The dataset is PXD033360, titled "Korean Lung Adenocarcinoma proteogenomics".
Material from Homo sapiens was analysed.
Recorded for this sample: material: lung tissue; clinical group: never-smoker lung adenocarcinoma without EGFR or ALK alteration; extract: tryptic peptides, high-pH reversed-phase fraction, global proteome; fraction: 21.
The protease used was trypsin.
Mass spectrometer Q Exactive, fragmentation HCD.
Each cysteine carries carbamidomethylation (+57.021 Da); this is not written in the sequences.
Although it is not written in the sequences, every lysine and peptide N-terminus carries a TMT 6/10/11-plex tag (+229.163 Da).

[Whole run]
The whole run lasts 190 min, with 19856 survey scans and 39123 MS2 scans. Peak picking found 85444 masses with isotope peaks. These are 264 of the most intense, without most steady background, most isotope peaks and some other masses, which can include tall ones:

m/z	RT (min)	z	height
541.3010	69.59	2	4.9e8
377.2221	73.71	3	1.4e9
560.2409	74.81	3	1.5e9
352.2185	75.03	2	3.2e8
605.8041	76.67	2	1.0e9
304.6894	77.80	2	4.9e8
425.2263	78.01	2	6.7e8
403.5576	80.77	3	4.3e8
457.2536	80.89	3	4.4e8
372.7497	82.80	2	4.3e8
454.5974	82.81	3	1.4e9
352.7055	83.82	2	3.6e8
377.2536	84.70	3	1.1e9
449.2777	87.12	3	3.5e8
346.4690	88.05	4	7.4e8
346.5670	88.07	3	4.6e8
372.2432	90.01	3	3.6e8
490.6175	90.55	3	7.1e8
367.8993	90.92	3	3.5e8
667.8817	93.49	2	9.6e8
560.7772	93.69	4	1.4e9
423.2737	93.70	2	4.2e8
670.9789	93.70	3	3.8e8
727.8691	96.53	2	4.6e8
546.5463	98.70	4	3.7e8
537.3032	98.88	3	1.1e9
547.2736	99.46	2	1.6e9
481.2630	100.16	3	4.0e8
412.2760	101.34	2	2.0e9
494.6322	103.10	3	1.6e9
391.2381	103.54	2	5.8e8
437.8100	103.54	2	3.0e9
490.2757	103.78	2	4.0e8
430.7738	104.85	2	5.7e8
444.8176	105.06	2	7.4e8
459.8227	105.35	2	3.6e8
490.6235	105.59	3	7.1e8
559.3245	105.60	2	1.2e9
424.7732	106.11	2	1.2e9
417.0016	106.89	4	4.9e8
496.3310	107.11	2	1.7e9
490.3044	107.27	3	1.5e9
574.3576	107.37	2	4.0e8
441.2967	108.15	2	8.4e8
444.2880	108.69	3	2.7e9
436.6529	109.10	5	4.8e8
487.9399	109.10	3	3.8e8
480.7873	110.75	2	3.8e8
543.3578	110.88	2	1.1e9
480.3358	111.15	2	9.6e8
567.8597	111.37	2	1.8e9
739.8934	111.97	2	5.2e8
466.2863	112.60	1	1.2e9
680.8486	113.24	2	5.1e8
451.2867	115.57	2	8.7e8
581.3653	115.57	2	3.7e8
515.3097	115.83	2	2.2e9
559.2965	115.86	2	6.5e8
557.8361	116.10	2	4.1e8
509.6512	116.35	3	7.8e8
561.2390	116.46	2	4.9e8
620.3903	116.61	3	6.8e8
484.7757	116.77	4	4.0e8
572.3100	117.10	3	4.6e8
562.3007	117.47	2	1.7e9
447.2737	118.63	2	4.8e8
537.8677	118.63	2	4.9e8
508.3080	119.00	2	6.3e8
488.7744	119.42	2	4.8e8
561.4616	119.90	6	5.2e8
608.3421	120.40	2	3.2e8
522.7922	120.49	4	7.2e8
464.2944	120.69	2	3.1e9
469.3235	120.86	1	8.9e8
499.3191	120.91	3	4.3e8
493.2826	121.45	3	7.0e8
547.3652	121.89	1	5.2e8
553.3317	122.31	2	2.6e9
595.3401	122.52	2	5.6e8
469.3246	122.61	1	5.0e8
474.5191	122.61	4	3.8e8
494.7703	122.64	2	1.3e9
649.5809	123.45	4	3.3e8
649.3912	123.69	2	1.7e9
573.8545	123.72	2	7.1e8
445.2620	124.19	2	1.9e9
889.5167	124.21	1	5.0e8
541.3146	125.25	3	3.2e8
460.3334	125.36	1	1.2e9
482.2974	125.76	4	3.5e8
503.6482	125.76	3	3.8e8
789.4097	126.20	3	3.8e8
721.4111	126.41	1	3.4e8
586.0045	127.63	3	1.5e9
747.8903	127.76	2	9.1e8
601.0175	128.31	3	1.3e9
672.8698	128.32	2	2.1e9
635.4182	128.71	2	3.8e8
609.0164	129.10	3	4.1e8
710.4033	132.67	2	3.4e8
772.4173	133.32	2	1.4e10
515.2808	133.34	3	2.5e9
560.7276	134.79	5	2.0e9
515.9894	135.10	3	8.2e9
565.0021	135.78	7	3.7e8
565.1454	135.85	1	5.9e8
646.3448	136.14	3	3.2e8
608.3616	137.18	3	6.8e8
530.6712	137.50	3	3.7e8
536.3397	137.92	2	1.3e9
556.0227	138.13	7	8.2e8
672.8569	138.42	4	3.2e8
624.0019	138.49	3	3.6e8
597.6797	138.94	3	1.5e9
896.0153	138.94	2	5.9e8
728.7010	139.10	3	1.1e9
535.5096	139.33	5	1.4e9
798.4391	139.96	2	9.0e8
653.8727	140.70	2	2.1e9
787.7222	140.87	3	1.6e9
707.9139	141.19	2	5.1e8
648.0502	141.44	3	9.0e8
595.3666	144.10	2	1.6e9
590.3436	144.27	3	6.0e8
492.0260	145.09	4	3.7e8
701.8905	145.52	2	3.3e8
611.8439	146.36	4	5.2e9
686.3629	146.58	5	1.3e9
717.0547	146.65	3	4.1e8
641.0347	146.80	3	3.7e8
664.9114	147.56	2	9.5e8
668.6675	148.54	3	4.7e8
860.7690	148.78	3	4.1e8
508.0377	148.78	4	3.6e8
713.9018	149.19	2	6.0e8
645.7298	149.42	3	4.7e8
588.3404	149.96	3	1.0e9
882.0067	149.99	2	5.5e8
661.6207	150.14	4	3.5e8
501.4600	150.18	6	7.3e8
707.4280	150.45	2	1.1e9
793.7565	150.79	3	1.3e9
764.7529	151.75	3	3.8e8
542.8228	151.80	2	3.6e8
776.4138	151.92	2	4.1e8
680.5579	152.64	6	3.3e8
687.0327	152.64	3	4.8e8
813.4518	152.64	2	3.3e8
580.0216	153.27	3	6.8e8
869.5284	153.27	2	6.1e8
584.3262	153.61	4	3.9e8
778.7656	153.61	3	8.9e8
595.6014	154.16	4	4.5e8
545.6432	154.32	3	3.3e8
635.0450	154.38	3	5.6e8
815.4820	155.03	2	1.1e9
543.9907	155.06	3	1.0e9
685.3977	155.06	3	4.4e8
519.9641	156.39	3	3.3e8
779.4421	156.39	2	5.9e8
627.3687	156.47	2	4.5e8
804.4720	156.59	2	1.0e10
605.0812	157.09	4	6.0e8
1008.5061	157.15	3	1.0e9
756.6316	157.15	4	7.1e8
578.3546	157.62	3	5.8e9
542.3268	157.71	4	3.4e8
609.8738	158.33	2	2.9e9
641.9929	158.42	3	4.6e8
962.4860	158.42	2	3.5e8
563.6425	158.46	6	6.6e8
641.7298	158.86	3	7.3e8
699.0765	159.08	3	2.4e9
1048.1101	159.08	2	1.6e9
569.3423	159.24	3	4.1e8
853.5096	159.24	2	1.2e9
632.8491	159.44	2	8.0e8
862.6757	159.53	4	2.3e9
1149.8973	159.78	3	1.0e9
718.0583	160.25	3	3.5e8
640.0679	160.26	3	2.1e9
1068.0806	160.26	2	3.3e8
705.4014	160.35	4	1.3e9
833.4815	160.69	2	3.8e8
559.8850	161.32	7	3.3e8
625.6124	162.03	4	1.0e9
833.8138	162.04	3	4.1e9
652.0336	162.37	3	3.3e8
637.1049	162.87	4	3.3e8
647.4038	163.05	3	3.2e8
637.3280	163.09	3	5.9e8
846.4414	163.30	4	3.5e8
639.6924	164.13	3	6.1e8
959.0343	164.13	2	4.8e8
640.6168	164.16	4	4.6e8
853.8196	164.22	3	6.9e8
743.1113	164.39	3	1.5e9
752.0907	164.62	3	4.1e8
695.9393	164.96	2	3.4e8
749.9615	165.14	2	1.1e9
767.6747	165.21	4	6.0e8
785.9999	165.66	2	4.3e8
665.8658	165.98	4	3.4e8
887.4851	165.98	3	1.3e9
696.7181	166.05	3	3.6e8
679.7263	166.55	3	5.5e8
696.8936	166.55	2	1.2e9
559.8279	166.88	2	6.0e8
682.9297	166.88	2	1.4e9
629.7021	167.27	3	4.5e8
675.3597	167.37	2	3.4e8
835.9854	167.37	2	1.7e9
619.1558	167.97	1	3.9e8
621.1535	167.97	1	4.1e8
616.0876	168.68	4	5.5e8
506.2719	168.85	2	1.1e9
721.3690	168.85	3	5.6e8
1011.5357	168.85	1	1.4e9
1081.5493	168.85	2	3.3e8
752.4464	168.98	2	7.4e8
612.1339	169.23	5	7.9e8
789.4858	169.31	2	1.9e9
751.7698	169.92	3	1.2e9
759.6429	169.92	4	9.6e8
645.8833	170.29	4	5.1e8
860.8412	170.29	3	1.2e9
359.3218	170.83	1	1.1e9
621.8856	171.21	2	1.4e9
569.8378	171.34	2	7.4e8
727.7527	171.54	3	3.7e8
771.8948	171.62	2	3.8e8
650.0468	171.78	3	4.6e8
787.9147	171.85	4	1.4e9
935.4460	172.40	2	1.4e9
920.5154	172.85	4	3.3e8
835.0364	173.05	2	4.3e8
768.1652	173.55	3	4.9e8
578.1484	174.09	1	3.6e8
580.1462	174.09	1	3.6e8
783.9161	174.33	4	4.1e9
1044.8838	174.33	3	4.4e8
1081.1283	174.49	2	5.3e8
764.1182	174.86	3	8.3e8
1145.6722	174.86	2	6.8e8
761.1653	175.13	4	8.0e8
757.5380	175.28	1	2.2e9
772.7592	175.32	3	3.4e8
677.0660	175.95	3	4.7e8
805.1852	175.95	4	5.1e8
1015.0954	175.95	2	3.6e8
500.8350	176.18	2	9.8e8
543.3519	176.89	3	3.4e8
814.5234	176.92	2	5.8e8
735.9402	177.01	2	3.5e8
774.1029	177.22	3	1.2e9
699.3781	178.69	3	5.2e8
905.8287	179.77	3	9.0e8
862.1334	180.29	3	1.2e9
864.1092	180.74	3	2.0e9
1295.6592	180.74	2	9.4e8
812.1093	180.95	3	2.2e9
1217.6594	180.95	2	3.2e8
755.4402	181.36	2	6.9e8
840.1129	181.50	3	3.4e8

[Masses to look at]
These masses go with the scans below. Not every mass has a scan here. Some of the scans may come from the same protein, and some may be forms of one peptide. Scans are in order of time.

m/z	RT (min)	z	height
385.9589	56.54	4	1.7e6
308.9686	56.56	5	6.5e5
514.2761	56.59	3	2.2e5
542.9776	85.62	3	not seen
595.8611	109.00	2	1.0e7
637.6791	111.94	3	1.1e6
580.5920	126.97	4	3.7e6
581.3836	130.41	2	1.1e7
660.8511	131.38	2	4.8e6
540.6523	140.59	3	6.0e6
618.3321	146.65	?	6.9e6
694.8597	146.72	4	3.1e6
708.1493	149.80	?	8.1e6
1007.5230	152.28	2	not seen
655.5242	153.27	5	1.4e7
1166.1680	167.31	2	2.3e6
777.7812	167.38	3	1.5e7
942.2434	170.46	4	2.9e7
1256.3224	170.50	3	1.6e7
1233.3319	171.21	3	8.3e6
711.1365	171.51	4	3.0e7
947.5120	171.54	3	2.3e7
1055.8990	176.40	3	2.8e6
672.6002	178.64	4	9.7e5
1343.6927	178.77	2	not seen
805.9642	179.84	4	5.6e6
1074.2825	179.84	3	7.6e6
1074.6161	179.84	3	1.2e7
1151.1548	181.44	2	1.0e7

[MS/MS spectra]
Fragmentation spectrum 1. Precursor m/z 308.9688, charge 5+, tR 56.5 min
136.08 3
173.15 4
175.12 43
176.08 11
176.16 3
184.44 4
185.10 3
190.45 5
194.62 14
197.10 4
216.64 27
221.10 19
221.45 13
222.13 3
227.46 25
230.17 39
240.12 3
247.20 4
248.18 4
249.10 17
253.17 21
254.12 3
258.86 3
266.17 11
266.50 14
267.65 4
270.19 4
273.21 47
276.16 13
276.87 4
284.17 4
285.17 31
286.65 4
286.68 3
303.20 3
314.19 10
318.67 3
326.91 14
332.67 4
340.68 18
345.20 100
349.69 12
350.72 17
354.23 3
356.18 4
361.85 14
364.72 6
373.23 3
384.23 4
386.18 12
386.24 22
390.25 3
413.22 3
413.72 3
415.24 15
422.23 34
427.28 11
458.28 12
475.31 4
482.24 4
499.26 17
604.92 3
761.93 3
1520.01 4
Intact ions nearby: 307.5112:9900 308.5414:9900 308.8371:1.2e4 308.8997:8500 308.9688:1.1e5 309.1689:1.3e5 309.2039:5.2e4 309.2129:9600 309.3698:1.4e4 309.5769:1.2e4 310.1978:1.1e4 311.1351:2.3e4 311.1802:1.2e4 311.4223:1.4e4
Peptide candidates:
* DLRNDEHTRR [0.99]
From: Transforming protein RhoA (RHOA, P61586)
Ion assignments: 175.12 y1, 190.45 y4^3+, 216.64 y3^2+, 230.17 intact tag, 270.19 internal-LR, 276.16 y4-H2O^2+, 285.17 y4^2+, 314.19 y2-NH3, 340.68 y5-H2O^2+, 345.20 b1, 349.69 y5^2+, 361.85 y8^3+, 364.72 b4^2+, 384.23 internal-LRN, 386.18 internal-RND, 413.22 b5-H2O^2+, 413.72 b5-NH3^2+, 415.24 y3-NH3, 422.23 b5^2+, 458.28 b2, 499.26 internal-LRND

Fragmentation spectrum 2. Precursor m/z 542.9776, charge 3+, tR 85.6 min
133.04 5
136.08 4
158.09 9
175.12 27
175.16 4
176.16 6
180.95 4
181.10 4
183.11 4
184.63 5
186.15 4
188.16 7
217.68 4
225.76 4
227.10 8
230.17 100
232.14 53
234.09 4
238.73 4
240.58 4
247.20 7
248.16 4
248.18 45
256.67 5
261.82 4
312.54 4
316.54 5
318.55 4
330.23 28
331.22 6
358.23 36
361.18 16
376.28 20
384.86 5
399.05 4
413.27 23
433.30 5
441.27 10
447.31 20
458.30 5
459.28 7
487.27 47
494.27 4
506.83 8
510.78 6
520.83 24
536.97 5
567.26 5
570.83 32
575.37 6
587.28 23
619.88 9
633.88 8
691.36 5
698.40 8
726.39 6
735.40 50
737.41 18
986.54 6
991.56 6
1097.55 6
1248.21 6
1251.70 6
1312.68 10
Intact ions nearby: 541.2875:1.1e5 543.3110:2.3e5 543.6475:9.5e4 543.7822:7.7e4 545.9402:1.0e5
Peptide candidates:
* QEPVKPEEGR [0.98]
From: Transforming protein RhoA (RHOA, P61586)
Ion assignments: 158.09 y1-NH3, 175.12 y1, 181.10 y3^2+, 227.10 internal-EP, 230.17 intact tag, 232.14 y2, 330.23 a1, 358.23 b1, 361.18 y3, 459.28 a2, 487.27 b2, 520.83 b5^2+, 536.97 prec-H2O^3+, 570.83 y8^2+, 587.28 y5, 633.88 b7^2+, 698.40 b8^2+

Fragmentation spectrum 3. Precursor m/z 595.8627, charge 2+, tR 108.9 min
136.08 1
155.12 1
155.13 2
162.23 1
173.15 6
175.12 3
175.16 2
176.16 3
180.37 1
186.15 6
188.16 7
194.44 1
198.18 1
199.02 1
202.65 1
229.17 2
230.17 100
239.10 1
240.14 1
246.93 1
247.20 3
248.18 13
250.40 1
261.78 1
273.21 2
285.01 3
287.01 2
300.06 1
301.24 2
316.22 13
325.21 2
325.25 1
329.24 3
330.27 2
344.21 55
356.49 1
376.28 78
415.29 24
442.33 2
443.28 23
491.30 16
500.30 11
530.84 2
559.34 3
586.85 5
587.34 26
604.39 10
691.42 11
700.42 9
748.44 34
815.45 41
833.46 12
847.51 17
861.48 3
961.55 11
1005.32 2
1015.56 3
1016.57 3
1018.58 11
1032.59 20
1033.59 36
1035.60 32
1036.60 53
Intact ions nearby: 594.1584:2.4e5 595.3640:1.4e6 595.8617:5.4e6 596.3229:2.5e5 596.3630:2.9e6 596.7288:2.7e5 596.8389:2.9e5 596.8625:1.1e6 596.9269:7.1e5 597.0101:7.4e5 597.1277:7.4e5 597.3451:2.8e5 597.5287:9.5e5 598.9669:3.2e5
Peptide candidates:
* NVGSLDK [0.99]
From: Iron-sulfur cluster assembly enzyme ISCU (ISCU, Q9H1K1)
Ion assignments: 230.17 intact tag, 316.22 a1, 344.21 b1, 376.28 y1, 415.29 a2, 443.28 b2, 491.30 y2, 500.30 b3, 559.34 a4, 586.85 prec-H2O^2+, 587.34 b4, 604.39 y3, 691.42 y4, 700.42 b5, 748.44 y5, 815.45 b6, 847.51 y6

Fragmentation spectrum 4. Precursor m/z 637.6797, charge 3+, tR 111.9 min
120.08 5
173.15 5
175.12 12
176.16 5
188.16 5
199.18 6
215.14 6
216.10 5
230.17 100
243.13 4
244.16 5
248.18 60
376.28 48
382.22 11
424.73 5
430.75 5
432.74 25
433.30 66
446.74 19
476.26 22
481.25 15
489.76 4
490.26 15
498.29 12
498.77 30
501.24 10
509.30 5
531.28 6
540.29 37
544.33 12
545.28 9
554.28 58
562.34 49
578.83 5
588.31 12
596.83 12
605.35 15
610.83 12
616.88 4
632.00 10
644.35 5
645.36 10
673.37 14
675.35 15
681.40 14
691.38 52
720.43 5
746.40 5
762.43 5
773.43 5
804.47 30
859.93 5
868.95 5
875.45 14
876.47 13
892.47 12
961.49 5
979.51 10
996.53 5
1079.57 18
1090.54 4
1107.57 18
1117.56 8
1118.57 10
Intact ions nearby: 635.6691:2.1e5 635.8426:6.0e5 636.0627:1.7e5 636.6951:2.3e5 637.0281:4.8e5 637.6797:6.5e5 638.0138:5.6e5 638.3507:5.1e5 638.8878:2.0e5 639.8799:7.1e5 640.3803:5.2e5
Peptide candidates:
* REFTESQLQ(deam)EGK [0.99]
From: Transgelin (TAGLN, Q01995)
Ion assignments: 120.08 imm(F), 215.14 internal-LQ(deam)-CO, 216.10 internal-SQ, 230.17 intact tag, 243.13 internal-LQ(deam), 376.28 y1, 382.22 b4^2+, 433.30 y2, 446.74 b5^2+, 481.25 b6-H2O^2+, 490.26 b6^2+, 498.29 b2-NH3, 544.33 y3-H2O, 545.28 b7-H2O^2+, 554.28 b7^2+, 562.34 y3, 610.83 b8^2+, 632.00 prec-NH3^3+, 645.36 b3-NH3, 673.37 y4-H2O, 675.35 b9^2+, 691.38 y4, 746.40 b4-NH3, 804.47 y5, 875.45 b5-NH3, 892.47 b5, 961.49 b6-H2O, 979.51 b6, 1079.57 a7, 1090.54 b7-NH3, 1107.57 b7

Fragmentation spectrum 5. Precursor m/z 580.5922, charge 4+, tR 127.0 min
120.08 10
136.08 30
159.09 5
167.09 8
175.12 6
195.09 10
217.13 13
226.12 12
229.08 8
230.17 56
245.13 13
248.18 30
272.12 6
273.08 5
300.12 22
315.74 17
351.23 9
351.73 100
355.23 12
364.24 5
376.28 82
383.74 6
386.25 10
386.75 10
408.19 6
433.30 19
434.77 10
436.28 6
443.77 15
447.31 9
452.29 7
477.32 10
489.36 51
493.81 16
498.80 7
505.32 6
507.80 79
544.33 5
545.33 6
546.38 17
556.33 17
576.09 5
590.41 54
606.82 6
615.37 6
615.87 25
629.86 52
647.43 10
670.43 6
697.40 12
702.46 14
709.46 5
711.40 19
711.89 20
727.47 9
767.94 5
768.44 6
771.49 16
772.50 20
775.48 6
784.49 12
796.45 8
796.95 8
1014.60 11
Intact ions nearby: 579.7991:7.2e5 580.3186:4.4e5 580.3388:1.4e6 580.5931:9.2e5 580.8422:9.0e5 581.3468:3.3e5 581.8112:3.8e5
Peptide candidates:
* KDPSQPFYLGHTIK with an M+1 precursor [0.99]
From: C1GALT1-specific chaperone 1 (C1GALT1C1, Q96EU7)
Ion assignments: 120.08 imm(F), 136.08 imm(Y), 167.09 internal-GH-CO, 195.09 internal-GH, 217.13 internal-PF-CO, 226.12 internal-QP, 230.17 intact tag, 245.13 internal-PF, 300.12 internal-DPS, 351.73 b2^2+, 355.23 y4-H2O^2+, 364.24 y4^2+, 376.28 y1, 383.74 y5-H2O^2+, 408.19 internal-PFY, 434.77 b4-H2O^2+, 443.77 b4^2+, 489.36 y2, 498.80 b5-H2O^2+, 507.80 b5^2+, 556.33 b6^2+, 576.09 prec-NH3^4+, 590.41 y3, 629.86 b7^2+, 702.46 b2, 709.46 y4-H2O, 711.40 b8^2+, 711.89 b8^2+ iso1, 727.47 y4, 767.94 b9^2+, 768.44 b9^2+ iso1, 784.49 y5, 796.45 b10^2+, 796.95 b10^2+ iso1, 1014.60 b5

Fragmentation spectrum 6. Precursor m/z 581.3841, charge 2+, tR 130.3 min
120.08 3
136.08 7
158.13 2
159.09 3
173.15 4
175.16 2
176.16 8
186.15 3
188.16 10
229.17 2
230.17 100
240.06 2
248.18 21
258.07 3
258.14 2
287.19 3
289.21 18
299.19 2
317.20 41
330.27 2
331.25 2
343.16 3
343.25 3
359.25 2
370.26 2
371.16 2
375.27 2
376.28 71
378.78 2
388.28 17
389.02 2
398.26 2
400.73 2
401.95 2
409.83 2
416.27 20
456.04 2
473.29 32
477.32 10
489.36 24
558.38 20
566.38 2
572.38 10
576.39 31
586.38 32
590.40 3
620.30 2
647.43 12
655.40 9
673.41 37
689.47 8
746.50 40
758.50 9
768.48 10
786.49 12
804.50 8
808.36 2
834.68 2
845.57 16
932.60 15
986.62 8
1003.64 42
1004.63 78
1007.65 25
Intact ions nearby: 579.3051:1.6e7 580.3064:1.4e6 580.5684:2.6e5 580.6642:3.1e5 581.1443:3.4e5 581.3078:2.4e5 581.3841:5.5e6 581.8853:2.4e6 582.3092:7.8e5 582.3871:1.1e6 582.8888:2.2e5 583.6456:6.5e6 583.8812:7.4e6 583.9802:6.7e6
Peptide candidates:
* SVGLSIK [0.99]
From: C1GALT1-specific chaperone 1 (C1GALT1C1, Q96EU7)
Ion assignments: 230.17 intact tag, 258.14 internal-GLS, 289.21 a1, 317.20 b1, 359.25 y1-NH3, 376.28 y1, 388.28 a2, 398.26 b2-H2O, 416.27 b2, 473.29 b3, 489.36 y2, 558.38 y3-H2O, 572.38 prec-H2O^2+, 576.39 y3, 586.38 b4, 655.40 b5-H2O, 673.41 b5, 689.47 y4, 746.50 y5, 758.50 a6, 768.48 b6-H2O, 786.49 b6, 845.57 y6

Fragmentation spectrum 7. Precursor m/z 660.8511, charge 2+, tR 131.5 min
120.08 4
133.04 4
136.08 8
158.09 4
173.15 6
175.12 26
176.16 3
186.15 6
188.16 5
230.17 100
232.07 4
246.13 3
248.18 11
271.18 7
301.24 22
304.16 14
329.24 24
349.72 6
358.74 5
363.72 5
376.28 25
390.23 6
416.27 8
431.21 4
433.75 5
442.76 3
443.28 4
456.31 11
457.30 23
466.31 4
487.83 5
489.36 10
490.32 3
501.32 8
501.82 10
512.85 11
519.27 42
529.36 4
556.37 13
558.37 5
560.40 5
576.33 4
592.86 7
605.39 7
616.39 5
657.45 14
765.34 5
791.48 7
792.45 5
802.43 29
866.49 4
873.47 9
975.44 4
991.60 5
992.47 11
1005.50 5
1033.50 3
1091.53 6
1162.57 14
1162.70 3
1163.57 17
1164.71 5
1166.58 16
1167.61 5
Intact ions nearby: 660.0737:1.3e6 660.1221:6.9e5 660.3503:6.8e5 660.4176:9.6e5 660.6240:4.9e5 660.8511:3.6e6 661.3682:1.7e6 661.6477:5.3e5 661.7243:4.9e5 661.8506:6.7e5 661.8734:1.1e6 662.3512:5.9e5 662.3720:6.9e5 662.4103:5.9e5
Peptide candidates:
* VQVMDACLR [0.99]
From: RING-box protein 2 (RNF7, Q9UBF6)
Ion assignments: 133.04 imm(C(cam)), 158.09 y1-NH3, 175.12 y1, 230.17 intact tag, 271.18 y2-NH3, 301.24 a1, 329.24 b1, 431.21 y3-NH3, 457.30 b2, 519.27 y4, 556.37 b3, 765.34 y6, 802.43 b5, 873.47 b6, 975.44 y8-NH3, 992.47 y8, 1005.50 a7, 1033.50 b7

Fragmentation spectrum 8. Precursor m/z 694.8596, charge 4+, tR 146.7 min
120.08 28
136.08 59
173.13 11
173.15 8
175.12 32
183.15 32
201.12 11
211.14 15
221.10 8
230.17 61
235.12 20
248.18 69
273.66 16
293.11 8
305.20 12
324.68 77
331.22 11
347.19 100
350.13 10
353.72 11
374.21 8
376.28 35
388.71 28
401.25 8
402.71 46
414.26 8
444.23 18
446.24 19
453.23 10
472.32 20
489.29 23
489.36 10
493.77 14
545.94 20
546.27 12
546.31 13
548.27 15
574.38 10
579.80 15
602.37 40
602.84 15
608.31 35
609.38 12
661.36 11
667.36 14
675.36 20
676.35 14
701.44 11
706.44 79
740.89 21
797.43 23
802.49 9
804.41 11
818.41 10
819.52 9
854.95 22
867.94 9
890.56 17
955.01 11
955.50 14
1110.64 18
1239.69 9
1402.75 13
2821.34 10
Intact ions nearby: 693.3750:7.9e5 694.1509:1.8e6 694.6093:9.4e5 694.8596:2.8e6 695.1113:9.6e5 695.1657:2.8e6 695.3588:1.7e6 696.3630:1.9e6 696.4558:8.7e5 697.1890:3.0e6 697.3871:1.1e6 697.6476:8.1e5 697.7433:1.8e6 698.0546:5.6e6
Peptide candidates:
* TDM(ox)FQTVDLFEGKDMAAVQR [0.99]
From: Transgelin (TAGLN, Q01995)
Ion assignments: 120.08 imm(F), 175.12 y1, 230.17 intact tag, 331.22 b1, 446.24 b2, 602.84 y9^2+, 667.36 y10^2+, 675.36 y6, 676.35 b4-CH4SO, 740.89 y11^2+, 797.43 y12^2+, 804.41 b5-CH4SO, 854.95 y13^2+, 955.01 y15^2+, 955.50 y15^2+ iso1

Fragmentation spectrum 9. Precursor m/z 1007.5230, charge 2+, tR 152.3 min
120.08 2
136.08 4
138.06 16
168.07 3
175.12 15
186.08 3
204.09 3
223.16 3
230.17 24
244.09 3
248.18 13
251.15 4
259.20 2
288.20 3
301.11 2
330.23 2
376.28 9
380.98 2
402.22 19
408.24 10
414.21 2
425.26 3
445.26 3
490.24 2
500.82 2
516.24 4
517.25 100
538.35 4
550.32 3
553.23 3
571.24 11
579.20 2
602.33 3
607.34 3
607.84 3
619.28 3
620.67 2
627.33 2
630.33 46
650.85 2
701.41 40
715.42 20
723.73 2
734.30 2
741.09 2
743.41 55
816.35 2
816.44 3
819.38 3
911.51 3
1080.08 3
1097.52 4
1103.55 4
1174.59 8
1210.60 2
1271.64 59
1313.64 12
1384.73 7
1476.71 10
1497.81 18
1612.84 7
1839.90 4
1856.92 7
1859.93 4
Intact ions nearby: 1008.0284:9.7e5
Peptide candidates:
* GDDLLPAGTEDYIHIR [0.99]
From: Eukaryotic translation initiation factor 1b (EIF1B, O60739) (or a close relative)
Ion assignments: 136.08 imm(Y), 175.12 y1, 223.16 internal-IH-CO, 230.17 intact tag, 251.15 internal-IH, 259.20 a1, 288.20 y2, 402.22 b2, 408.24 y3-NH3, 414.21 internal-YIH, 425.26 y3, 517.25 b3, 538.35 y4, 571.24 internal-PAGTED, 602.33 a4, 630.33 b4, 701.41 y5, 715.42 a5, 743.41 b5, 816.44 y6, 911.51 b7, 1103.55 y9, 1174.59 y10, 1271.64 y11, 1313.64 b11, 1384.73 y12, 1476.71 b12, 1497.81 y13, 1612.84 y14

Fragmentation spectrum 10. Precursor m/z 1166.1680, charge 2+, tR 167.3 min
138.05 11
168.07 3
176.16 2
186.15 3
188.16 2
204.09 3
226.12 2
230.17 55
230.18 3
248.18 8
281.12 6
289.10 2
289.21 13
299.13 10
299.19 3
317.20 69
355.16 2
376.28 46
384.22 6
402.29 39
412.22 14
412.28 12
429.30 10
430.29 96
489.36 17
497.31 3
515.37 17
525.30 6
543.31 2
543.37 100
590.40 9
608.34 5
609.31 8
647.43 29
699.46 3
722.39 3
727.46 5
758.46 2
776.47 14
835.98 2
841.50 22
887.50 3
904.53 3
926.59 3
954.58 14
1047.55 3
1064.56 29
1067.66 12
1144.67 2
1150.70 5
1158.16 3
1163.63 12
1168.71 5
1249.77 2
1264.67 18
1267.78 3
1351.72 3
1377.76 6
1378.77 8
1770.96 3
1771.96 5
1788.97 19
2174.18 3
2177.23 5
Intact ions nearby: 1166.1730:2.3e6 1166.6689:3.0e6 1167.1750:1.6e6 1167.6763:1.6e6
Peptide candidates:
* SILPSNLLTVCQEGTLK [0.99]
From: Phosphatidylinositol 4-kinase alpha (PI4KA, P42356)
Ion assignments: 230.17 intact tag, 281.12 internal-PSN-H2O, 289.10 internal-CQ, 289.21 a1, 299.13 internal-PSN, 317.20 b1, 376.28 y1, 402.29 a2, 412.22 internal-LPSN, 412.28 b2-H2O, 430.29 b2, 489.36 y2, 515.37 a3, 525.30 internal-PSNLL, 543.37 b3, 590.40 y3, 647.43 y4, 699.46 a5, 727.46 b5, 758.46 y5-H2O, 776.47 y5, 841.50 b6, 887.50 y6-NH3, 904.53 y6, 926.59 a7, 954.58 b7, 1064.56 y7, 1067.66 b8, 1150.70 b9-H2O, 1163.63 y8, 1168.71 b9, 1249.77 b10-H2O, 1264.67 y9, 1267.78 b10, 1377.76 y10, 1378.77 y10 iso1, 1770.96 y14-H2O, 1771.96 y14-H2O iso1, 1788.97 y14

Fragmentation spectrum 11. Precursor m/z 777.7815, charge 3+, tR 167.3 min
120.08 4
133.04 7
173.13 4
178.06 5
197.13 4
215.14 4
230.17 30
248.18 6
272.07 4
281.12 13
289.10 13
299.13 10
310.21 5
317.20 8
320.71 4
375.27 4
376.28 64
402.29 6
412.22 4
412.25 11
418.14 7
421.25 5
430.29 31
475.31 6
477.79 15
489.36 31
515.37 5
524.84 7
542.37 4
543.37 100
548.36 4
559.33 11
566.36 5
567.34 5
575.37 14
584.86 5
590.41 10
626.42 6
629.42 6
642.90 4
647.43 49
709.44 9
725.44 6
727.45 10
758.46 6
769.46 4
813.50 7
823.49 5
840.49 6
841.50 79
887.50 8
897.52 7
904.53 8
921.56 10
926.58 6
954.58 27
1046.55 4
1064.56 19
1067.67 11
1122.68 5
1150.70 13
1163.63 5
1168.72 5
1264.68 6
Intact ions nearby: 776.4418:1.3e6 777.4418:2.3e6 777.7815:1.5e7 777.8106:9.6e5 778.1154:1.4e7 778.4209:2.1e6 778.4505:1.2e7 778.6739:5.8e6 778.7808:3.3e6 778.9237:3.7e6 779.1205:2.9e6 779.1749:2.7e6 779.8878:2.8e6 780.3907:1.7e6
Same neutral mass as scan 10, in a different charge state and at about the same time. Shared peaks include that scan's y1, y2, y3, y4, y6, y7, y8 and y9.
Peptide candidates:
* SILPSNLLTVCQEGTLK [0.99]
From: Phosphatidylinositol 4-kinase alpha (PI4KA, P42356)
Ion assignments: 133.04 imm(C(cam)), 197.13 internal-LT-H2O, 215.14 internal-LT, 230.17 intact tag, 281.12 internal-PSN-H2O, 289.10 internal-CQ, 299.13 internal-PSN, 317.20 b1, 376.28 y1, 402.29 a2, 412.22 internal-LPSN, 418.14 internal-CQE, 430.29 b2, 489.36 y2, 515.37 a3, 543.37 b3, 590.41 y3, 629.42 y4-H2O, 647.43 y4, 709.44 b5-H2O, 727.45 b5, 758.46 y5-H2O, 813.50 a6, 823.49 b6-H2O, 841.50 b6, 887.50 y6-NH3, 904.53 y6, 926.58 a7, 954.58 b7, 1046.55 y7-H2O, 1064.56 y7, 1067.67 b8, 1150.70 b9-H2O, 1163.63 y8, 1168.72 b9, 1264.68 y9

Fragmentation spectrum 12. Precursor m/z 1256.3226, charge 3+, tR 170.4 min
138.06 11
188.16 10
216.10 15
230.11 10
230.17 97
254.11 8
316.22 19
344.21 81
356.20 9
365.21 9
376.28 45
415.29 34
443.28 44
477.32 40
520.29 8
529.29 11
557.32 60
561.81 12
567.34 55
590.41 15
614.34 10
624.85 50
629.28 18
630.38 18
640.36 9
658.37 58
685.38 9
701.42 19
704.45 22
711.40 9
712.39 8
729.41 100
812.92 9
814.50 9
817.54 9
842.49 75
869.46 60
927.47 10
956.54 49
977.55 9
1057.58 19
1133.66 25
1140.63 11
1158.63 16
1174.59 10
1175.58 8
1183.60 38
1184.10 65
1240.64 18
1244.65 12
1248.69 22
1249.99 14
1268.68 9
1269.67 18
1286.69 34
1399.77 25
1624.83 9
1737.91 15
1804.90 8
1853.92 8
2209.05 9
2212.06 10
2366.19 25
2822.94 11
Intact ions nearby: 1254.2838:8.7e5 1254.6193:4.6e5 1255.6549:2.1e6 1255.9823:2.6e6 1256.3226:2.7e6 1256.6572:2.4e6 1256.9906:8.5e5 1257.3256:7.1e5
Peptide candidates:
* NVNTALNTTQIPSSIEDIFNDDRCINITK with an M+2 precursor [0.99]
From: NEDD8-activating enzyme E1 regulatory subunit (NAE1, Q13564)
Ion assignments: 216.10 internal-NT, 230.11 internal-TQ, 230.17 intact tag, 316.22 a1, 344.21 b1, 376.28 y1, 415.29 a2, 443.28 b2, 477.32 y2, 557.32 b3, 567.34 y7^2+, 590.41 y3, 624.85 y8^2+, 629.28 internal-PSSIED, 630.38 a4, 640.36 b4-H2O, 658.37 b4, 701.42 a5, 704.45 y4, 711.40 b5-H2O, 729.41 b5, 812.92 y11^2+, 814.50 a6, 817.54 y5, 842.49 b6, 869.46 y12^2+, 956.54 b7, 1057.58 b8, 1133.66 y7, 1140.63 b9-H2O, 1158.63 b9, 1174.59 y18-H2O^2+, 1183.60 y18^2+, 1184.10 y18^2+ iso1, 1248.69 y8, 1249.99 prec-NH3^3+, 1268.68 b10-H2O, 1269.67 b10-NH3, 1286.69 b10, 1399.77 b11, 1624.83 y11, 1737.91 y12, 2366.19 y18

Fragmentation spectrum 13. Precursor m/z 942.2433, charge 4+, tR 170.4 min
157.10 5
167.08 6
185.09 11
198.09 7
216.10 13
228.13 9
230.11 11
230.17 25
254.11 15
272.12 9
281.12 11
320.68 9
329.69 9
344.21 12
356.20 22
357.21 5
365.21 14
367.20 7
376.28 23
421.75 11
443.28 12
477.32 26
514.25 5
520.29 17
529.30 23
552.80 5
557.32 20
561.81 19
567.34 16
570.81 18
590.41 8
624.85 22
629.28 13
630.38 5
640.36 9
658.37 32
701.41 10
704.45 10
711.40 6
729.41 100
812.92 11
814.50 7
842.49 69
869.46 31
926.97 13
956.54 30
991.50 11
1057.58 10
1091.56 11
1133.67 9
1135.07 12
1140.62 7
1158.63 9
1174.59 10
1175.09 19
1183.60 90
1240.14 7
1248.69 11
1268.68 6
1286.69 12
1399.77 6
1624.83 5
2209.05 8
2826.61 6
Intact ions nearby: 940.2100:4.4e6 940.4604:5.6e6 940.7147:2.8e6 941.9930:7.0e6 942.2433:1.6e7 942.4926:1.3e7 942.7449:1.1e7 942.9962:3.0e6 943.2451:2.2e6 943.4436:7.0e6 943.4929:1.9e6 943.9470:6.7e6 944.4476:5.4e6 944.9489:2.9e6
Peptide candidates:
* NVNTALNTTQIPSSIEDIFNDDRCINITK with an M+1 precursor [0.99]
From: NEDD8-activating enzyme E1 regulatory subunit (NAE1, Q13564)
Ion assignments: 157.10 internal-PS-CO, 167.08 internal-PS-H2O, 185.09 internal-PS, 198.09 internal-NT-H2O, 216.10 internal-NT, 228.13 internal-LN, 230.11 internal-TQ, 230.17 intact tag, 254.11 internal-PSS-H2O, 272.12 internal-PSS, 344.21 b1, 376.28 y1, 443.28 b2, 477.32 y2, 514.25 internal-PSSIE, 557.32 b3, 567.34 y7^2+, 590.41 y3, 624.85 y8^2+, 629.28 internal-PSSIED, 630.38 a4, 640.36 b4-H2O, 658.37 b4, 701.41 a5, 704.45 y4, 711.40 b5-H2O, 729.41 b5, 812.92 y11^2+, 814.50 a6, 842.49 b6, 869.46 y12^2+, 926.97 y13^2+, 956.54 b7, 991.50 y14^2+, 1057.58 b8, 1091.56 y16^2+, 1133.67 y7, 1135.07 y17^2+, 1140.62 b9-H2O, 1158.63 b9, 1174.59 y18-H2O^2+, 1175.09 y18-NH3^2+, 1183.60 y18^2+, 1240.14 y19^2+, 1248.69 y8, 1268.68 b10-H2O, 1286.69 b10, 1399.77 b11, 1624.83 y11

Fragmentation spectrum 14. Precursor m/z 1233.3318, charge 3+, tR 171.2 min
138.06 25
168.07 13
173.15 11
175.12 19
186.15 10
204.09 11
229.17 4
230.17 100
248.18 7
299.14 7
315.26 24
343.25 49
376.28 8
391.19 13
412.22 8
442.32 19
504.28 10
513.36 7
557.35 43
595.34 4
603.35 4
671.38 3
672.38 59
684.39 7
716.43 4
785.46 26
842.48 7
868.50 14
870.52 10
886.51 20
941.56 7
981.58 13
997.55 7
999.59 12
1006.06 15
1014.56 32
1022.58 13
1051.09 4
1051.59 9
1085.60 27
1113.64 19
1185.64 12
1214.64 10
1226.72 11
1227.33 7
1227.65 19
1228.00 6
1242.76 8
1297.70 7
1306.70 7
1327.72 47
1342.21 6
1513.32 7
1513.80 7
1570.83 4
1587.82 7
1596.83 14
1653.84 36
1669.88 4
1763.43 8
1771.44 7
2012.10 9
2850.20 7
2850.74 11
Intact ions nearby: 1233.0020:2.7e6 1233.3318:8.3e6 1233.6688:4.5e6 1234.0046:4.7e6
Peptide candidates:
* IVDDLTINLCNSVKGPGDLEAPSNLVISER with an M+1 precursor [0.99]
From: Collagen alpha-1(XII) chain (COL12A1, Q99715)
Ion assignments: 175.12 y1, 230.17 intact tag, 299.14 internal-PSN, 315.26 a1, 343.25 b1, 391.19 y3, 412.22 internal-PSNL, 442.32 b2, 504.28 y4, 557.35 b3, 603.35 y5, 672.38 b4, 716.43 y6, 785.46 b5, 868.50 b6-H2O, 886.51 b6, 981.58 b7-H2O, 999.59 b7, 1006.06 y17^2+, 1014.56 y9, 1022.58 b14^2+, 1051.09 b15^2+, 1051.59 b15^2+ iso1, 1085.60 y10, 1113.64 b8, 1185.64 b18^2+, 1214.64 y11, 1226.72 b9, 1227.33 prec-NH3^3+, 1297.70 b20-H2O^2+, 1306.70 b20^2+, 1327.72 y12, 1513.32 y26^2+, 1570.83 y27^2+, 1587.82 b12, 1596.83 y15, 1653.84 y16, 1669.88 b13-NH3

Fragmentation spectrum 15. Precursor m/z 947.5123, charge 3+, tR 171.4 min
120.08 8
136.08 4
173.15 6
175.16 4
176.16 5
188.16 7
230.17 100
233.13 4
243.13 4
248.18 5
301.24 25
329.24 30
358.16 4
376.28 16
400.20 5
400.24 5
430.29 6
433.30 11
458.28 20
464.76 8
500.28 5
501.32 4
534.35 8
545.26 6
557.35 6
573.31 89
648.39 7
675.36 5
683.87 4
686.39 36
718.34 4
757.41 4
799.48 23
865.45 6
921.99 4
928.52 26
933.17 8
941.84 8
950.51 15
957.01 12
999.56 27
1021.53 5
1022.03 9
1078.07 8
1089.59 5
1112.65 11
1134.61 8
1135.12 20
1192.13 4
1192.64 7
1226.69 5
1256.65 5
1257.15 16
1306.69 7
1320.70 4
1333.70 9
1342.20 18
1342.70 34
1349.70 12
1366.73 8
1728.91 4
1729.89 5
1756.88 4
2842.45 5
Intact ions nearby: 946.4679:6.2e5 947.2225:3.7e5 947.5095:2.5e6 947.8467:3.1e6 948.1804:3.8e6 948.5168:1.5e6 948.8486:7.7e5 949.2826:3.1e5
Peptide candidates:
* VEDIIEAINTFPYRGGSTNTGK [0.99]
From: Collagen alpha-1(XII) chain (COL12A1, Q99715)
Ion assignments: 120.08 imm(F), 136.08 imm(Y), 230.17 intact tag, 243.13 internal-IE, 301.24 a1, 329.24 b1, 358.16 internal-EDI, 376.28 y1, 430.29 a2, 433.30 y2, 458.28 b2, 534.35 y3, 573.31 b3, 648.39 y4, 675.36 y11-NH3^2+, 683.87 y11^2+, 686.39 b4, 757.41 y12^2+, 799.48 b5, 928.52 b6, 941.84 prec-NH3^3+, 950.51 y8, 957.01 y16^2+, 999.56 b7, 1021.53 y17^2+, 1022.03 y17^2+ iso1, 1078.07 y18^2+, 1089.59 y9-NH3, 1112.65 b8, 1134.61 y19^2+, 1135.12 y19^2+ iso1, 1192.13 y20^2+, 1192.64 y20^2+ iso1, 1226.69 b9, 1256.65 y21^2+, 1349.70 y11-NH3, 1366.73 y11

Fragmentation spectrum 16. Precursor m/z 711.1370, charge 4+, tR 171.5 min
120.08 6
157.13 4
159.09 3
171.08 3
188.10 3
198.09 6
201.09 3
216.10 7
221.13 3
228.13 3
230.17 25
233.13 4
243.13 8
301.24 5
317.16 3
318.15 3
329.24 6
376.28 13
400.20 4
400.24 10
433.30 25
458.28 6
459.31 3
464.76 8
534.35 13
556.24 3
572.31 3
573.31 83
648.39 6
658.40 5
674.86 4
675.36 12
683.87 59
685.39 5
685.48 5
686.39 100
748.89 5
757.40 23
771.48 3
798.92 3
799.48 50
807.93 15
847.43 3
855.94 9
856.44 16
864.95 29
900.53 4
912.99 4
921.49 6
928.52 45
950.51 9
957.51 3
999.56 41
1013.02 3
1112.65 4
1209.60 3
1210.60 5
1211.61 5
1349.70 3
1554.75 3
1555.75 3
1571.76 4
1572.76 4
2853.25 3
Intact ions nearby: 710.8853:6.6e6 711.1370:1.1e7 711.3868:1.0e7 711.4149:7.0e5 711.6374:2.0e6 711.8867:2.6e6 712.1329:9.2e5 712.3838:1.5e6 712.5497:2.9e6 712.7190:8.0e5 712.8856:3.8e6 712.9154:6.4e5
Peptide candidates:
* VEDIIEAINTFPYRGGSTNTGK with an M+1 precursor [0.99]
From: Collagen alpha-1(XII) chain (COL12A1, Q99715)
Ion assignments: 120.08 imm(F), 188.10 internal-NT-CO, 198.09 internal-NT-H2O, 201.09 internal-EA, 216.10 internal-NT, 228.13 internal-IN, 230.17 intact tag, 243.13 internal-IE, 301.24 a1, 329.24 b1, 376.28 y1, 433.30 y2, 458.28 b2, 534.35 y3, 573.31 b3, 648.39 y4, 658.40 a4, 674.86 y11-H2O^2+, 675.36 y11-NH3^2+, 683.87 y11^2+, 686.39 b4, 748.89 y12-NH3^2+, 757.40 y12^2+, 771.48 a5, 798.92 y13-H2O^2+, 799.48 b5, 807.93 y13^2+, 855.94 y14-H2O^2+, 856.44 y14-NH3^2+, 864.95 y14^2+, 900.53 a6, 912.99 y15-NH3^2+, 921.49 y15^2+, 928.52 b6, 950.51 y8, 999.56 b7, 1013.02 y17-NH3^2+, 1112.65 b8, 1349.70 y11-NH3

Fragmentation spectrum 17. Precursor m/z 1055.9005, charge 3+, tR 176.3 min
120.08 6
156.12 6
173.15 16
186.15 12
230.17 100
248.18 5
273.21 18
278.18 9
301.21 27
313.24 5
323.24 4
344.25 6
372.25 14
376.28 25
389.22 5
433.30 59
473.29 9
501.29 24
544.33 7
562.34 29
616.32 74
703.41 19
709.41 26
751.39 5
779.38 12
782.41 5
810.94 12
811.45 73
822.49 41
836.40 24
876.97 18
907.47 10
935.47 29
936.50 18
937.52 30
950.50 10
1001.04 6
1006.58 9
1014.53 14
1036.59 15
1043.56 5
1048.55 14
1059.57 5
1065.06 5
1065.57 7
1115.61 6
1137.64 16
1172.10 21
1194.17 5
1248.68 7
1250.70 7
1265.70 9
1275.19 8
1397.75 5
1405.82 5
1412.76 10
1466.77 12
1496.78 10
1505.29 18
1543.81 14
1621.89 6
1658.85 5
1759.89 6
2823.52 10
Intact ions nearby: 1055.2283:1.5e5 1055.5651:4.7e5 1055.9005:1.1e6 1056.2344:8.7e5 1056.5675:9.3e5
Peptide candidates:
* AAEDYGVIKTDMFQTVDLFEGK with an M+1 precursor [0.99]
From: Transgelin (TAGLN, Q01995)
Ion assignments: 120.08 imm(F), 230.17 intact tag, 273.21 a1, 301.21 b1, 344.25 a2, 372.25 b2, 376.28 y1, 433.30 y2, 473.29 a3, 501.29 b3, 544.33 y3-H2O, 562.34 y3, 616.32 b4, 703.41 b9^2+, 709.41 y4, 751.39 a5, 779.38 b5, 811.45 b11^2+, 822.49 y5, 836.40 b6, 876.97 b12^2+, 907.47 a7, 935.47 b7, 937.52 y6, 950.50 b13^2+, 1014.53 b14^2+, 1036.59 y7, 1048.55 b8, 1065.06 b15^2+, 1115.61 y15^2+, 1137.64 y8, 1172.10 b17^2+, 1248.68 y9-NH3, 1265.70 y9, 1275.19 y18^2+, 1405.82 b9, 1412.76 y10, 1543.81 y11, 1621.89 b11, 1658.85 y12, 1759.89 y13

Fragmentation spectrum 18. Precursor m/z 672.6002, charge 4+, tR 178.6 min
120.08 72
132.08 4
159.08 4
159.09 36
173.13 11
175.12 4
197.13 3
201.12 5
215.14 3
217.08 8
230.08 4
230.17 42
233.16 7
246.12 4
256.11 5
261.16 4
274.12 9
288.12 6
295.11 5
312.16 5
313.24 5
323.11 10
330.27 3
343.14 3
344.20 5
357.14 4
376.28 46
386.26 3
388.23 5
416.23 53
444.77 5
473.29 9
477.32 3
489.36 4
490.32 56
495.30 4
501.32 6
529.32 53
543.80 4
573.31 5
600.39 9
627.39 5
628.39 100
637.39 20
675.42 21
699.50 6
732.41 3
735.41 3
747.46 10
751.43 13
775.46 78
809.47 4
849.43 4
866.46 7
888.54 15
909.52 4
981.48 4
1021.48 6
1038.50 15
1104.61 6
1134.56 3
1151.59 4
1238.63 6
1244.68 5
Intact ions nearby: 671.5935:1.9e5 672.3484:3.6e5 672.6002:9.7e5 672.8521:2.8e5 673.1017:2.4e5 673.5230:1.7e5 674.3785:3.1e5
Peptide candidates:
* ADIVFLTDASWSIGDDNFNK with an M+1 precursor [0.99]
From: Collagen alpha-1(XII) chain (COL12A1, Q99715)
Ion assignments: 120.08 imm(F), 159.08 internal-AS, 159.09 imm(W), 173.13 internal-SI-CO, 197.13 internal-LT-H2O, 201.12 internal-SI, 215.14 internal-LT, 217.08 internal-TD, 230.08 internal-DN, 230.17 intact tag, 233.16 internal-FL-CO, 246.12 internal-SW-CO, 256.11 internal-SW-H2O, 261.16 internal-FL, 274.12 internal-SW, 288.12 internal-TDA, 376.28 y1, 416.23 b2, 473.29 y2-NH3, 490.32 y2, 501.32 a3, 529.32 b3, 600.39 a4, 628.39 b4, 637.39 y3, 747.46 a5, 751.43 y4, 775.46 b5, 849.43 y5-NH3, 866.46 y5, 888.54 b6, 981.48 y6, 1021.48 y7-NH3, 1038.50 y7, 1104.61 b8, 1134.56 y8-NH3, 1151.59 y8, 1238.63 y9, 1244.68 b10-H2O

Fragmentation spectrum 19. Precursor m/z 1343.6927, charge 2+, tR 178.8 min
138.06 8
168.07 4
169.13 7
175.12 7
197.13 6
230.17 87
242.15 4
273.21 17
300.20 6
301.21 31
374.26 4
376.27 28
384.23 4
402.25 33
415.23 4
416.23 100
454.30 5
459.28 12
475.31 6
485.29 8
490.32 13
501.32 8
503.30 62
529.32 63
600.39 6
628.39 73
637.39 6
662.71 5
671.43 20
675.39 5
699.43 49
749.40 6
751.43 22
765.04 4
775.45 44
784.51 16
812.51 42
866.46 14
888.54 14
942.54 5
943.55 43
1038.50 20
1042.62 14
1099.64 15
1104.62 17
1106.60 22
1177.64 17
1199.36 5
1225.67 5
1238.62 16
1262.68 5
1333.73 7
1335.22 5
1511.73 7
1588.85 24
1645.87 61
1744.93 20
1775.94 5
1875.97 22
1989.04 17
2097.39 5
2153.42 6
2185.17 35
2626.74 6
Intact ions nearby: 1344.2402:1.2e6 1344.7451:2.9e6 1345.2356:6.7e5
Peptide candidates:
* ADIVFLTDASWSIGDDNFNK [0.99]
From: Collagen alpha-1(XII) chain (COL12A1, Q99715)
Ion assignments: 230.17 intact tag, 273.21 a1, 301.21 b1, 376.27 y1, 416.23 b2, 490.32 y2, 501.32 a3, 529.32 b3, 600.39 a4, 628.39 b4, 637.39 y3, 751.43 y4, 775.45 b5, 866.46 y5, 888.54 b6, 1038.50 y7, 1104.62 b8, 1238.62 y9, 1262.68 b10, 1511.73 y11

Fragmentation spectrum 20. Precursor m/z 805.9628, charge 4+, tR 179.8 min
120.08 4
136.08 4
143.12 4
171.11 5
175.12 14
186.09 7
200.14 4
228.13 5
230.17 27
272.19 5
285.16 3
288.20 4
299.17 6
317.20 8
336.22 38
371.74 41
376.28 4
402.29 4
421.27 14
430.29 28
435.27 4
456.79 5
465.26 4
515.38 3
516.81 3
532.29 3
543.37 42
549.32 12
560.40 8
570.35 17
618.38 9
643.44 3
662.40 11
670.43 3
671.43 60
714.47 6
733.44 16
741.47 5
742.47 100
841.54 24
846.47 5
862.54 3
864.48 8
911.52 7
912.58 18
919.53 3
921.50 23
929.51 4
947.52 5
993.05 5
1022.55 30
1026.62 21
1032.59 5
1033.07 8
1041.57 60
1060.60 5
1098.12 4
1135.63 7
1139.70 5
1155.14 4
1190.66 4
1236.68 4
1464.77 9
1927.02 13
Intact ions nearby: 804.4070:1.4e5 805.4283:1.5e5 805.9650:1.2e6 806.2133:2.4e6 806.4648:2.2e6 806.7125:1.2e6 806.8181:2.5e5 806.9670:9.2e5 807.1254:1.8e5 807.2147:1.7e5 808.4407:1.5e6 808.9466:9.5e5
Peptide candidates:
* SLLQAVANLPYKGGNTLTGMALNFIR [0.99]
From: Collagen alpha-1(XII) chain (COL12A1, Q99715)
Ion assignments: 120.08 imm(F), 136.08 imm(Y), 143.12 internal-AV-CO, 171.11 internal-AV, 175.12 y1, 186.09 internal-AN, 200.14 internal-NL-CO, 228.13 internal-NL, 230.17 intact tag, 285.16 internal-VAN, 288.20 y2, 299.17 internal-QAV, 317.20 b1, 402.29 a2, 430.29 b2, 435.27 y3, 515.38 a3, 532.29 y4-NH3, 543.37 b3, 549.32 y4, 618.38 internal-PYK, 662.40 y5, 671.43 b4, 714.47 a5, 733.44 y6, 742.47 b5, 841.54 b6, 846.47 internal-PYKGGN, 864.48 y7, 911.52 y15^2+, 912.58 b7, 921.50 y8, 993.05 y16^2+, 1022.55 y9, 1026.62 b8, 1033.07 y17-NH3^2+, 1041.57 y17^2+, 1098.12 y18^2+, 1135.63 y10, 1139.70 b9, 1155.14 y19^2+, 1190.66 y20^2+, 1236.68 y11, 1464.77 y14

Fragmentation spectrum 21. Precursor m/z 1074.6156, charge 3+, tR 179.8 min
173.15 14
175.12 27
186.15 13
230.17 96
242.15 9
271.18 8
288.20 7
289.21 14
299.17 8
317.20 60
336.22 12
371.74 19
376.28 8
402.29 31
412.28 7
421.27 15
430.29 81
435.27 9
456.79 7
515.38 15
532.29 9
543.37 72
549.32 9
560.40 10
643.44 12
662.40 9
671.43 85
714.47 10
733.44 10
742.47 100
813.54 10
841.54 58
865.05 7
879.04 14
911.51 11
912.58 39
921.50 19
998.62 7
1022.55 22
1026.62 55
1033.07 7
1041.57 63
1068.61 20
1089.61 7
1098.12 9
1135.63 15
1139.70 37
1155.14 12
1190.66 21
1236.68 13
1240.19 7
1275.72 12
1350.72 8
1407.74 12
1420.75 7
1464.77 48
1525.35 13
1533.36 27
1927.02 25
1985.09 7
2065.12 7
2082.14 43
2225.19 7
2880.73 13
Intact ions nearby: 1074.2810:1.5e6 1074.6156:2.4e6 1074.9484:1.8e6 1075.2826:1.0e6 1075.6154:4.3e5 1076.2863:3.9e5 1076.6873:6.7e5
Peptide candidates:
* SLLQAVANLPYKGGNTLTGMALNFIR with an M+1 precursor [0.99]
From: Collagen alpha-1(XII) chain (COL12A1, Q99715)
Ion assignments: 175.12 y1, 230.17 intact tag, 242.15 internal-LQ, 271.18 y2-NH3, 288.20 y2, 289.21 a1, 299.17 internal-QAV, 317.20 b1, 402.29 a2, 412.28 b2-H2O, 430.29 b2, 435.27 y3, 515.38 a3, 532.29 y4-NH3, 543.37 b3, 549.32 y4, 643.44 a4, 662.40 y5, 671.43 b4, 714.47 a5, 733.44 y6, 742.47 b5, 813.54 a6, 841.54 b6, 879.04 b12^2+, 911.51 y15^2+, 912.58 b7, 921.50 y8, 998.62 a8, 1022.55 y9, 1026.62 b8, 1033.07 y17-NH3^2+, 1041.57 y17^2+, 1068.61 prec-NH3^3+, 1089.61 y18-NH3^2+, 1098.12 y18^2+, 1135.63 y10, 1139.70 b9, 1155.14 y19^2+, 1190.66 y20^2+, 1236.68 y11, 1240.19 y21^2+, 1275.72 y22^2+, 1350.72 y12, 1407.74 y13, 1464.77 y14, 1985.09 y16, 2065.12 y17-NH3, 2082.14 y17

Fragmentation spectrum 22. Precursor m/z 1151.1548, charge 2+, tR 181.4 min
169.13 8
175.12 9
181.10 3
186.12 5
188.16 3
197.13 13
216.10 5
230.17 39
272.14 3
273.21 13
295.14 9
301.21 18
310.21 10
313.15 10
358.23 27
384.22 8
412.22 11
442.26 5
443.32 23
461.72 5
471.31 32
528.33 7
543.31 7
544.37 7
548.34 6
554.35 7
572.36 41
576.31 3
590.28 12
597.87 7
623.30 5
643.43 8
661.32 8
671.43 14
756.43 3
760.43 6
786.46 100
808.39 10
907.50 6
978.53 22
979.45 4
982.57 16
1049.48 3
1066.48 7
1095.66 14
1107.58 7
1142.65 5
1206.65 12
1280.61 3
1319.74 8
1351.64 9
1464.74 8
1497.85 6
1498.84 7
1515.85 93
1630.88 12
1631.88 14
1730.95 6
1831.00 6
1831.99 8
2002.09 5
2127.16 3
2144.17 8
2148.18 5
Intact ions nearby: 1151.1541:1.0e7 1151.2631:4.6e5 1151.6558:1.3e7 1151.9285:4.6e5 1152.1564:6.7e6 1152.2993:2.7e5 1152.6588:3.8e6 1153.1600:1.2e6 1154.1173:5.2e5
Peptide candidates:
* AGLTVDPVIVEAFLASLSNR [0.99]
From: Phosphatidylinositol 4-kinase alpha (PI4KA, P42356)
Ion assignments: 169.13 internal-PV-CO, 175.12 y1, 197.13 internal-PV, 230.17 intact tag, 272.14 y2-NH3, 273.21 a1, 301.21 b1, 310.21 internal-PVI, 358.23 b2, 443.32 a3, 471.31 b3, 544.37 a4, 554.35 b4-H2O, 572.36 b4, 576.31 y5, 643.43 a5, 671.43 b5, 760.43 y7, 786.46 b6, 907.50 y8, 978.53 y9, 982.57 b8, 1095.66 b9, 1107.58 y10, 1142.65 prec-NH3^2+, 1206.65 y11, 1319.74 y12, 1497.85 y14-H2O, 1498.84 y14-NH3, 1515.85 y14, 1630.88 y15, 1631.88 y15 iso1, 1831.00 y17

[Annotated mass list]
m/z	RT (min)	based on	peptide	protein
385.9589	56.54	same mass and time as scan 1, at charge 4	DLRNDEHTRR	RHOA
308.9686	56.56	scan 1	DLRNDEHTRR	RHOA
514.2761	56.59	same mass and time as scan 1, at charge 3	DLRNDEHTRR	RHOA
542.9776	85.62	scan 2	QEPVKPEEGR	RHOA
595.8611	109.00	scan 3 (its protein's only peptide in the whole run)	NVGSLDK	ISCU (rests on one peptide)
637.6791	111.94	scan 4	REFTESQLQ(deam)EGK	TAGLN
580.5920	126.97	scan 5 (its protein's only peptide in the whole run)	KDPSQPFYLGHTIK with an M+1 precursor	C1GALT1C1 (rests on one peptide)
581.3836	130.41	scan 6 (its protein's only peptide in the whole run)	SVGLSIK	C1GALT1C1 (rests on one peptide)
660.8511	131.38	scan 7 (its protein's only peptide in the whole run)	VQVMDACLR	RNF7 (rests on one peptide)
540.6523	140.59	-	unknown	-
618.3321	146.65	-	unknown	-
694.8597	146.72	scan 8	TDM(ox)FQTVDLFEGKDMAAVQR	TAGLN
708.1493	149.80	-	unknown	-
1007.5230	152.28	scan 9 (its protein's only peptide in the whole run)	GDDLLPAGTEDYIHIR	EIF1B (or a close relative) (rests on one peptide)
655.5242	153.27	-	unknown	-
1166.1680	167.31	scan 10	SILPSNLLTVCQEGTLK	PI4KA
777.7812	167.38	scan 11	SILPSNLLTVCQEGTLK	PI4KA
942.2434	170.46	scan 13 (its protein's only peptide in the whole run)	NVNTALNTTQIPSSIEDIFNDDRCINITK with an M+1 precursor	NAE1 (rests on one peptide)
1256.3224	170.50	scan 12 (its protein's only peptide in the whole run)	NVNTALNTTQIPSSIEDIFNDDRCINITK with an M+2 precursor	NAE1 (rests on one peptide)
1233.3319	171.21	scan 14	IVDDLTINLCNSVKGPGDLEAPSNLVISER with an M+1 precursor	COL12A1
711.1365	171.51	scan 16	VEDIIEAINTFPYRGGSTNTGK with an M+1 precursor	COL12A1
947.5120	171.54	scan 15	VEDIIEAINTFPYRGGSTNTGK	COL12A1
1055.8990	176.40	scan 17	AAEDYGVIKTDMFQTVDLFEGK with an M+1 precursor	TAGLN
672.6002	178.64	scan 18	ADIVFLTDASWSIGDDNFNK with an M+1 precursor	COL12A1
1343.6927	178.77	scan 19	ADIVFLTDASWSIGDDNFNK	COL12A1
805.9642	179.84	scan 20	SLLQAVANLPYKGGNTLTGMALNFIR	COL12A1
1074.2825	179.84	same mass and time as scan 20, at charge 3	SLLQAVANLPYKGGNTLTGMALNFIR	COL12A1
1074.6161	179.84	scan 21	SLLQAVANLPYKGGNTLTGMALNFIR with an M+1 precursor	COL12A1
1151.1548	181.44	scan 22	AGLTVDPVIVEAFLASLSNR	PI4KA

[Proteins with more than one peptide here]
- Scans 1 and 2: 2 peptides of Transforming protein RhoA (RHOA, P61586). These scans cover residues 120-129 and 136-145 of its 193 residues.
- Scans 4, 8 and 17: 3 peptides of Transgelin (TAGLN, Q01995). These scans cover residues 100-128 and 161-172 of its 201 residues.
- Scans 5 and 6: 2 peptides of C1GALT1-specific chaperone 1 (C1GALT1C1, Q96EU7). These scans cover residues 161-174 and 250-256 of its 318 residues.
- Scans 10, 11 and 22: 2 peptides of Phosphatidylinositol 4-kinase alpha (PI4KA, P42356). These scans cover residues 236-252 and 579-598 of its 2102 residues.
- Scans 14, 15, 16, 18, 19, 20 and 21: 4 peptides of Collagen alpha-1(XII) chain (COL12A1, Q99715). These scans cover residues 500-521, 1261-1286, 1367-1396 and 2322-2341 of its 3063 residues.